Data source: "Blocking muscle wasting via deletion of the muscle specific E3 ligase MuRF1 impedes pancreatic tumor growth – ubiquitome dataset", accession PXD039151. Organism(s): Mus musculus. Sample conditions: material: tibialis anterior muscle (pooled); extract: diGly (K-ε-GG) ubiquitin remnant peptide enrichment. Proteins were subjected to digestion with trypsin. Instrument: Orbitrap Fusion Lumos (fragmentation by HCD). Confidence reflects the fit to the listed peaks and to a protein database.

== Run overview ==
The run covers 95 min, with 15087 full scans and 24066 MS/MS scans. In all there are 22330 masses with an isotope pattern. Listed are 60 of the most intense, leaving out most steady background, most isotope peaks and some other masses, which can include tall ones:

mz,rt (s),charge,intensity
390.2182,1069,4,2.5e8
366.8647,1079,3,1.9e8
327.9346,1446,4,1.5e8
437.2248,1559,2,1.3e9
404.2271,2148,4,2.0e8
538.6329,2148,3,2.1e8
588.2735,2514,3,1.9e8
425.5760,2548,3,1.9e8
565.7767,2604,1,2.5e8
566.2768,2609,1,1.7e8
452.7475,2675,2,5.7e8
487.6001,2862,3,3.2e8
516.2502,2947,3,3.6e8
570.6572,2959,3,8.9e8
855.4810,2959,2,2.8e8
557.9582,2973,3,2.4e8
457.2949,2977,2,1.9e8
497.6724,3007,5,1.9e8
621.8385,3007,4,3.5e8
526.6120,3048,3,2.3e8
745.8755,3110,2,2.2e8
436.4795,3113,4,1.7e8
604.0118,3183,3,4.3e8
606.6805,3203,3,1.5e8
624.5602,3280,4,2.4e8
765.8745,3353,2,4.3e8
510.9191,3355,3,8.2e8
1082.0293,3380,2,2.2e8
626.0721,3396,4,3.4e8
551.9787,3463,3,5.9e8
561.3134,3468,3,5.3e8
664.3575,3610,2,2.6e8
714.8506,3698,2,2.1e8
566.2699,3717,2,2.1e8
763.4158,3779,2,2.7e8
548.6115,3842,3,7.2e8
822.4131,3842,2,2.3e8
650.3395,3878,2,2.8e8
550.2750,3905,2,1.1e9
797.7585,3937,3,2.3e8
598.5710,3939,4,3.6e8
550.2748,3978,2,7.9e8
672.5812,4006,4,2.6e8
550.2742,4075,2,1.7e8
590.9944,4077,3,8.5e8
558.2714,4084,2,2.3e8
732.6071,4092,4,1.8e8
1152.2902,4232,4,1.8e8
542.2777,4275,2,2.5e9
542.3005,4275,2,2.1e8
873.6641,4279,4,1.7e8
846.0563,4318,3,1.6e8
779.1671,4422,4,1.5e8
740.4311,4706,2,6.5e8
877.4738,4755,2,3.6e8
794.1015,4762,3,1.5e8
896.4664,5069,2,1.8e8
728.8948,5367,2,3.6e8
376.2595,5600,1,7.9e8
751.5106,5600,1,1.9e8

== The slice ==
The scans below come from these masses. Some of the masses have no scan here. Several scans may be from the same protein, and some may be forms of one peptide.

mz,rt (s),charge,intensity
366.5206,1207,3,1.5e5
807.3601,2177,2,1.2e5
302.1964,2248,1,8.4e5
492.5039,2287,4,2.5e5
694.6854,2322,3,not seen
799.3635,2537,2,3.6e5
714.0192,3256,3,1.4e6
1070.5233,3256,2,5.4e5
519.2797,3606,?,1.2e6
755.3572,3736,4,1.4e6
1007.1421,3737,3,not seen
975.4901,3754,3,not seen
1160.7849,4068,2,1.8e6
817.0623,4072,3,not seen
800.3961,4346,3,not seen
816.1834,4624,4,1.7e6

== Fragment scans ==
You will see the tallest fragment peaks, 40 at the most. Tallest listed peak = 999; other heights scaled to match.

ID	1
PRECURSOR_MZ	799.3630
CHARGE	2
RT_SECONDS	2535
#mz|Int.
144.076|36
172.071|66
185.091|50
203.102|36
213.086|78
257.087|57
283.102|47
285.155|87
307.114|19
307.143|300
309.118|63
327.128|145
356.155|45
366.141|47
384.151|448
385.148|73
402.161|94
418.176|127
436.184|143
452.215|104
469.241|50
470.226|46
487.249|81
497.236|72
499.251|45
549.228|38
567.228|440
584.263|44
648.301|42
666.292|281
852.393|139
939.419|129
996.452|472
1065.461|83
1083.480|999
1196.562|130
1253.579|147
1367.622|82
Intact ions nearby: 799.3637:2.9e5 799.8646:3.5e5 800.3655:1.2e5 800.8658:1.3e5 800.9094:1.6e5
Leading candidate: ETNGLSGSSVVMEC[+57.0215]K
Match confidence: 99%
Labelled peaks: internal-NG-CO at 144.076; internal-NG at 172.071; a2 at 203.102; b2-H2O at 213.086; internal-NGL at 285.155; y2 at 307.143; b3-H2O at 327.128; b4-H2O at 384.151; b4 at 402.161; y3-H2O at 418.176; y3 at 436.184; b5-H2O at 497.236; y4 at 567.228; b6-H2O at 584.263; y5 at 666.292; y7 at 852.393; y8 at 939.419; y9 at 996.452; y10-H2O at 1065.461; y10 at 1083.480; y11 at 1196.562; y12 at 1253.579; y13 at 1367.622

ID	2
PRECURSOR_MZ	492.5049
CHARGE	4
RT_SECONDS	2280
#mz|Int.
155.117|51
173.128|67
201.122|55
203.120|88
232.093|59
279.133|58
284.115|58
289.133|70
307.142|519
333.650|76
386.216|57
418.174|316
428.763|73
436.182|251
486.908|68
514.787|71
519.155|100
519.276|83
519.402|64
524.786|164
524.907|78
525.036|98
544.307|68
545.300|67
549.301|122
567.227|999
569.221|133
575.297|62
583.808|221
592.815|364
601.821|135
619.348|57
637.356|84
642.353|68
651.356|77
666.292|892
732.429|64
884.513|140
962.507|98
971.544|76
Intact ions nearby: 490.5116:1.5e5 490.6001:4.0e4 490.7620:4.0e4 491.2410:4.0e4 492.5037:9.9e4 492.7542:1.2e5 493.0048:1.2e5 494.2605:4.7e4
Compared with scan 1, this peptide measures about 369.28 Da heavier. The peaks in common include that scan's y2, y3, y4 and y5.
Leading candidate: KLKETNGLSGSSVVMEC[+57.0215]K
Match confidence: 99%
Labelled peaks: internal-LS-CO at 173.128; internal-LS at 201.122; internal-SGS at 232.093; y4 2+ at 284.115; y2-H2O at 289.133; y2 at 307.142; y5 2+ at 333.650; b7 2+ at 386.216; y3-H2O at 418.174; y3 at 436.182; b10 2+ at 514.787; b11-H2O 2+ at 549.301; y4 at 567.227; b12-H2O 2+ at 592.815; b12 2+ at 601.821; b13-H2O 2+ at 642.353; b13 2+ at 651.356; y5 at 666.292; b8 at 884.513; b9 at 971.544

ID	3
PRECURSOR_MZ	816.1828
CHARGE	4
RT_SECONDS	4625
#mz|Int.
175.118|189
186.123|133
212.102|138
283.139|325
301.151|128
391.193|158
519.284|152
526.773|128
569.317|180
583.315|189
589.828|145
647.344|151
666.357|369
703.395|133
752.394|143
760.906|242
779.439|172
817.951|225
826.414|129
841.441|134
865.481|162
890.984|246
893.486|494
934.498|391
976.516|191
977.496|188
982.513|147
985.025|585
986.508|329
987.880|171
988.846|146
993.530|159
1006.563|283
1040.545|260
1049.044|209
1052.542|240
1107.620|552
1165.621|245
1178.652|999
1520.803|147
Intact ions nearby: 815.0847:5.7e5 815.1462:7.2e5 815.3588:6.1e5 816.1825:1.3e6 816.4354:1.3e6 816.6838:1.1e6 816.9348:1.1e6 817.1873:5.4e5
Leading candidate: DGKPLKDSPNIQTSFLDNIATLNIFKTDR
Match confidence: 99%
Labelled peaks: y1 at 175.118; internal-GK at 186.123; internal-PN at 212.102; b3-H2O at 283.139; b3 at 301.151; y3 at 391.193; y4 at 519.284; b10 2+ at 526.773; b11 2+ at 583.315; y10 2+ at 589.828; b12 2+ at 647.344; y5 at 666.357; y12 2+ at 703.395; y13-NH3 2+ at 752.394; y13 2+ at 760.906; y6 at 779.439; b8 at 841.441; y15 2+ at 890.984; y7 at 893.486; y16 2+ at 934.498; y17-NH3 2+ at 976.516; y17 2+ at 985.025; y8 at 1006.563; y18-NH3 2+ at 1040.545; y18 2+ at 1049.044; b10 at 1052.542; y9 at 1107.620; b11 at 1165.621; y10 at 1178.652; y13 at 1520.803

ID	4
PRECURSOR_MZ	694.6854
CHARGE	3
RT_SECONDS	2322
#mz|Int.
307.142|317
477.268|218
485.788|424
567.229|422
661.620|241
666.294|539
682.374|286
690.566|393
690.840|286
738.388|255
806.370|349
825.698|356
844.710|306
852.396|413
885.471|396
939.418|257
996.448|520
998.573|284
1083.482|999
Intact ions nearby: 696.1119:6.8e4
Leading candidate: KLK[+114.0429]ETNGLSGSSVVMEC[+57.0215]K isolated at M+1
Match confidence: 65%
Also possible: K[+114.0429]LKETNGLSGSSVVMEC[+57.0215]K isolated at M+1, 25%
Labelled peaks for the leading candidate: y2 at 307.142; y4 at 567.229; y5 at 666.294; y7 at 852.396; b7 at 885.471; y8 at 939.418; y9 at 996.448; b8 at 998.573; y10 at 1083.482

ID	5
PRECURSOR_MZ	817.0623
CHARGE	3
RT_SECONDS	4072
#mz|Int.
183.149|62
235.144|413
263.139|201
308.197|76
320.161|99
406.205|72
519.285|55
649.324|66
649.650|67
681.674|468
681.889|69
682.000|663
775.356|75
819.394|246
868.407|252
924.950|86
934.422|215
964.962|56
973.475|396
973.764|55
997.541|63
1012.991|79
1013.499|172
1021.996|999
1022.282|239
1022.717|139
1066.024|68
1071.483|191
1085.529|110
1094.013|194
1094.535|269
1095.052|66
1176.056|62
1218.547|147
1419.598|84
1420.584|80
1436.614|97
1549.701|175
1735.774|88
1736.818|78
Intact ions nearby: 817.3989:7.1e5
Leading candidate: VYGSPPISVLW[+31.9898]FHDGNEISSGR
Match confidence: 90%
Labelled peaks: a2 at 235.144; b2 at 263.139; internal-PPI at 308.197; b3 at 320.161; y4 at 406.205; y5 at 519.285; y13 2+ at 775.356; y8 at 819.394; y15 2+ at 868.407; y16 2+ at 924.950; y9 at 934.422; y17-NH3 2+ at 964.962; y17 2+ at 973.475; y18-H2O 2+ at 1012.991; b18-H2O 2+ at 1013.499; y18 2+ at 1021.996; y10 at 1071.483; y11 at 1218.547; y12-NH3 at 1419.598; y12 at 1436.614; y13 at 1549.701

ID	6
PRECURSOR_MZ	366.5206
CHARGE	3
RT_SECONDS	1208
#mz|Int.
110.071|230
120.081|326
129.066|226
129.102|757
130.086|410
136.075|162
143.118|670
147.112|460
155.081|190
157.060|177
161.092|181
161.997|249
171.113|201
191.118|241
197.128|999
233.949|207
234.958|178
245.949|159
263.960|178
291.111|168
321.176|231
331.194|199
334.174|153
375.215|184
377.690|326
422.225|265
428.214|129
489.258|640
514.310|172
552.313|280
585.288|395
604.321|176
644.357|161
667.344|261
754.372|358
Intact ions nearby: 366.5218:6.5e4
Leading candidate: ELTSDNKYK
Match confidence: 99%
Labelled peaks: y1-H2O at 129.102; y1-NH3 at 130.086; immonium Y at 136.075; y1 at 147.112; y5 2+ at 334.174; y6 2+ at 377.690; y7 2+ at 428.214; y4 at 552.313; y5 at 667.344; y6 at 754.372

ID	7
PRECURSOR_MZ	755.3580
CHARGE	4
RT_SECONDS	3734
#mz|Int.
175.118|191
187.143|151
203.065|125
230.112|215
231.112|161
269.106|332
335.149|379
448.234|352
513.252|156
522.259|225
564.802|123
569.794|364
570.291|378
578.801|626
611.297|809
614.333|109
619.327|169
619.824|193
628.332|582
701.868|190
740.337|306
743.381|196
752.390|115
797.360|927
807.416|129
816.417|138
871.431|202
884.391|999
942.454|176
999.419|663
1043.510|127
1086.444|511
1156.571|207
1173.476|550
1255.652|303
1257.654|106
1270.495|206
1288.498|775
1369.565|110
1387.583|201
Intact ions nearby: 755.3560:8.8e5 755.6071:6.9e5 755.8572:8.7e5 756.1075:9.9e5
Leading candidate: MHFKNNVATLVFTQVDSSDSGEYIC[+57.0215]R
Match confidence: 99%
Labelled peaks: y1 at 175.118; internal-DS at 203.065; internal-TQ at 230.112; b2 at 269.106; y2 at 335.149; y3 at 448.234; b9-H2O 2+ at 513.252; b9 2+ at 522.259; b10-H2O 2+ at 569.794; b10-NH3 2+ at 570.291; b10 2+ at 578.801; y4 at 611.297; b11-H2O 2+ at 619.327; b11-NH3 2+ at 619.824; b11 2+ at 628.332; b12 2+ at 701.868; y5 at 740.337; b13-H2O 2+ at 743.381; b13 2+ at 752.390; y6 at 797.360; b14-H2O 2+ at 807.416; b14 2+ at 816.417; b7 at 871.431; y7 at 884.391; b8 at 942.454; y8 at 999.419; b9 at 1043.510; y9 at 1086.444; b10 at 1156.571; y10 at 1173.476; b11 at 1255.652; y11-H2O at 1270.495; y11 at 1288.498; y12-H2O at 1369.565; y12 at 1387.583

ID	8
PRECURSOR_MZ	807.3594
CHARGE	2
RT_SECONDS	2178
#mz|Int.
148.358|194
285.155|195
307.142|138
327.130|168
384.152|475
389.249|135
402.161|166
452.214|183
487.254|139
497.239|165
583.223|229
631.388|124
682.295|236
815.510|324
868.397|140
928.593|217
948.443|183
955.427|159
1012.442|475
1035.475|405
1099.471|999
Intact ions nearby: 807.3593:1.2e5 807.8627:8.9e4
Relative to scan 1, this peptide measures about 15.99 Da heavier. Recurring here: scan 1's b4 and y2. Moved by the same mass: that scan's y4 to 583.223, y5 to 682.295, y7 to 868.397, y8 to 955.427, y9 to 1012.442.
Leading candidate: ETNGLSGSSVVM[+15.9949]EC[+57.0215]K
Match confidence: 99%
Labelled peaks: internal-NGL at 285.155; y2 at 307.142; b3-H2O at 327.130; b4-H2O at 384.152; b4 at 402.161; b5-H2O at 497.239; y4 at 583.223; y5 at 682.295; y7 at 868.397; y9-CH4SO at 948.443; y8 at 955.427; y9 at 1012.442; y10-CH4SO at 1035.475; y10 at 1099.471

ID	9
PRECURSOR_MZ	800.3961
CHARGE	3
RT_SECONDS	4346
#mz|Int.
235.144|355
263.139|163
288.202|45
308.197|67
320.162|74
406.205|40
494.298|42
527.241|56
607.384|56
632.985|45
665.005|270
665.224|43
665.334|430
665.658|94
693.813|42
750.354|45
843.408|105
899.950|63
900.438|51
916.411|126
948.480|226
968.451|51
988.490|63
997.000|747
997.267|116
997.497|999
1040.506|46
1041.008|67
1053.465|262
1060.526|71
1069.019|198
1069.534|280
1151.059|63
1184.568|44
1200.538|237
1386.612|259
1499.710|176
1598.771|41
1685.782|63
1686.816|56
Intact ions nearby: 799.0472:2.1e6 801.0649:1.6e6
Against scan 5, the neutral mass is about 50.00 Da lighter. The peaks in common include scan 5's b2, b3 and y4. Moved by the same mass, divided by the ion's charge: scan 5's y12 to 1386.612, y13 to 1499.710, y13 2+ to 750.354, y15 2+ to 843.408, y16 2+ to 899.950.
Leading candidate: VYGSPPISVLWFHD[-18.0106]GNEISSGR
Match confidence: 65%
Also possible: VYGSPPISVLWFHDGNE[-18.0106]ISSGR, 20%
Labelled peaks for the leading candidate: a2 at 235.144; b2 at 263.139; internal-PPI at 308.197; b3 at 320.162; y4 at 406.205; internal-PPISV at 494.298; y10 2+ at 527.241; internal-PPISVL at 607.384; y12 2+ at 693.813; y13 2+ at 750.354; y15 2+ at 843.408; y16 2+ at 899.950; y9 at 916.411; y17 2+ at 948.480; b18-H2O 2+ at 988.490; y18 2+ at 997.000; b18 2+ at 997.497; y19 2+ at 1040.506; b19 2+ at 1041.008; y10 at 1053.465; y20-NH3 2+ at 1060.526; y20 2+ at 1069.019; y11 at 1200.538; y12 at 1386.612; y13 at 1499.710; y14 at 1598.771; y15 at 1685.782

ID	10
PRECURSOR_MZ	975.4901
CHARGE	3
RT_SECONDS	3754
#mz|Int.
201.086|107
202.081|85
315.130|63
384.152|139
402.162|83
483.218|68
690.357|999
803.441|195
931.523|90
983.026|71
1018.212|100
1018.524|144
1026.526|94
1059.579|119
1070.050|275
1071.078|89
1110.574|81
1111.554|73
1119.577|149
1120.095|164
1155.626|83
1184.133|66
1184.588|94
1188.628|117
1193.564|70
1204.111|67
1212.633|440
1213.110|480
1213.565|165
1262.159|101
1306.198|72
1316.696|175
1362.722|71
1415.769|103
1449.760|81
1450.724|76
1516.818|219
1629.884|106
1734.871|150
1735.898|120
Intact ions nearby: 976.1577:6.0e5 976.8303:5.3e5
Leading candidate: AENSVGEVSSSTFLTVQEQKLPPSFSR
Match confidence: 99%
Labelled peaks: b2 at 201.086; internal-NS at 202.081; b3 at 315.130; b4-H2O at 384.152; b4 at 402.162; b5-H2O at 483.218; y6 at 690.357; y7 at 803.441; y8 at 931.523; y17 2+ at 983.026; y18 2+ at 1026.526; y9 at 1059.579; y19 2+ at 1070.050; y20-H2O 2+ at 1110.574; y20 2+ at 1119.577; y21 2+ at 1184.133; y10 at 1188.628; y22-NH3 2+ at 1204.111; y22 2+ at 1212.633; y23 2+ at 1262.159; y11 at 1316.696; y25 2+ at 1362.722; y12 at 1415.769; y13 at 1516.818; y14 at 1629.884

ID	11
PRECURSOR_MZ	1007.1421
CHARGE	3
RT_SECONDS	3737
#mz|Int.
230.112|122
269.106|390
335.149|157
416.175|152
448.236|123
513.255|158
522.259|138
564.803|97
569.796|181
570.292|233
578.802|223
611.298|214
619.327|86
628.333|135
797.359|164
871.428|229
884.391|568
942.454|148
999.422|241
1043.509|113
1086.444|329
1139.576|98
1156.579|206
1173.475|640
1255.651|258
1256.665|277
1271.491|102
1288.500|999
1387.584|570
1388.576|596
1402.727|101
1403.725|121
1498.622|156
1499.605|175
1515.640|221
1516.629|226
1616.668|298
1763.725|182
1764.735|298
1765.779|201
Leading candidate: MHFKNNVATLVFTQVDSSDSGEYIC[+57.0215]R isolated at M+1
Match confidence: 99%
Labelled peaks: internal-TQ at 230.112; b2 at 269.106; y2 at 335.149; b3 at 416.175; y3 at 448.236; b9-H2O 2+ at 513.255; b9 2+ at 522.259; b10-H2O 2+ at 569.796; b10-NH3 2+ at 570.292; b10 2+ at 578.802; y4 at 611.298; b11-H2O 2+ at 619.327; b11 2+ at 628.333; y6 at 797.359; b7 at 871.428; y7 at 884.391; b8 at 942.454; y8 at 999.422; b9 at 1043.509; y9 at 1086.444; b10-NH3 at 1139.576; b10 at 1156.579; y10 at 1173.475; b11 at 1255.651; y11-NH3 at 1271.491; y11 at 1288.500; y12 at 1387.584; y12 iso1 at 1388.576; b12 at 1402.727; b12 iso1 at 1403.725; y13-NH3 at 1498.622; y13 at 1515.640; y14 at 1616.668; y15 at 1763.725; y15 iso1 at 1764.735

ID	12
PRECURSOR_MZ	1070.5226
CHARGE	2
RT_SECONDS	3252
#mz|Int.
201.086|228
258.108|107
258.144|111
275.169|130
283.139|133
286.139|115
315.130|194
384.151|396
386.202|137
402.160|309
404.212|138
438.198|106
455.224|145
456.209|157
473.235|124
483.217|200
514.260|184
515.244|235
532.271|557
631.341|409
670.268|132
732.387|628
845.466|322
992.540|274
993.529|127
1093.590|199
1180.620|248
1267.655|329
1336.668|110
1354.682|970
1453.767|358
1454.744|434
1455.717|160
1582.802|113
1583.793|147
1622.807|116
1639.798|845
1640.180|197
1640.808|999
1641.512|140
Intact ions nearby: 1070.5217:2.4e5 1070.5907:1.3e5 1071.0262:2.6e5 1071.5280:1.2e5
Relative to scan 10, the neutral mass is about 784.42 Da lighter. Shared peaks include that scan's b2, b3 and b4. Shifted by that mass: that scan's y9 to 275.169 (y2 here), y10 to 404.212 (y3 here), y11 to 532.271 (y4 here), y12 to 631.341 (y5 here), y13 to 732.387 (y6 here).
Leading candidate: AENSVGEVSSSTFLTVQEQK
Match confidence: 99%
Labelled peaks: b2 at 201.086; internal-QE at 258.108; y2-NH3 at 258.144; y2 at 275.169; internal-VGE at 286.139; b3 at 315.130; b4-H2O at 384.151; y3-H2O at 386.202; b4 at 402.160; y3 at 404.212; b5-H2O at 483.217; y4-H2O at 514.260; y4-NH3 at 515.244; y4 at 532.271; y5 at 631.341; b7-NH3 at 670.268; y6 at 732.387; y7 at 845.466; y8 at 992.540; y9 at 1093.590; y10 at 1180.620; y11 at 1267.655; y12-H2O at 1336.668; y12 at 1354.682; y13 at 1453.767; y14 at 1582.802; y14 iso1 at 1583.793; y15-NH3 at 1622.807; y15 at 1639.798; y15 iso1 at 1640.808

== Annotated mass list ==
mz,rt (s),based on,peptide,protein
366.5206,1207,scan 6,ELTSDNKYK,Ttn
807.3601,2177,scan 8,ETNGLSGSSVVM[+15.9949]EC[+57.0215]K,Ttn
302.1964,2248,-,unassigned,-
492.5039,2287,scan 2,KLKETNGLSGSSVVMEC[+57.0215]K,Ttn
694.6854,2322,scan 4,KLK[+114.0429]ETNGLSGSSVVMEC[+57.0215]K isolated at M+1 (site uncertain),Ttn
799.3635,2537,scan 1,ETNGLSGSSVVMEC[+57.0215]K,Ttn
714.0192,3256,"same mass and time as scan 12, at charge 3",AENSVGEVSSSTFLTVQEQK,Ttn
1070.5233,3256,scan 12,AENSVGEVSSSTFLTVQEQK,Ttn
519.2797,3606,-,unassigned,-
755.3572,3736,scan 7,MHFKNNVATLVFTQVDSSDSGEYIC[+57.0215]R,Ttn
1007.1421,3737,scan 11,MHFKNNVATLVFTQVDSSDSGEYIC[+57.0215]R isolated at M+1,Ttn
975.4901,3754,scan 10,AENSVGEVSSSTFLTVQEQKLPPSFSR,Ttn
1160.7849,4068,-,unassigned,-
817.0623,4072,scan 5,VYGSPPISVLW[+31.9898]FHDGNEISSGR,Ttn
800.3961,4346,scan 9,VYGSPPISVLWFHD[-18.0106]GNEISSGR (site uncertain),Ttn
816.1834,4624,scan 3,DGKPLKDSPNIQTSFLDNIATLNIFKTDR,Ttn

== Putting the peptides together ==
- Scans 1, 2, 3, 4, 5, 6, 7, 8, 9, 10, 11 and 12: 8 peptides of Titin (Ttn, A2ASS6). These scans cover residues 8513-8521, 8575-8614, 8897-8949 and 8981-9009 of its 35213 residues.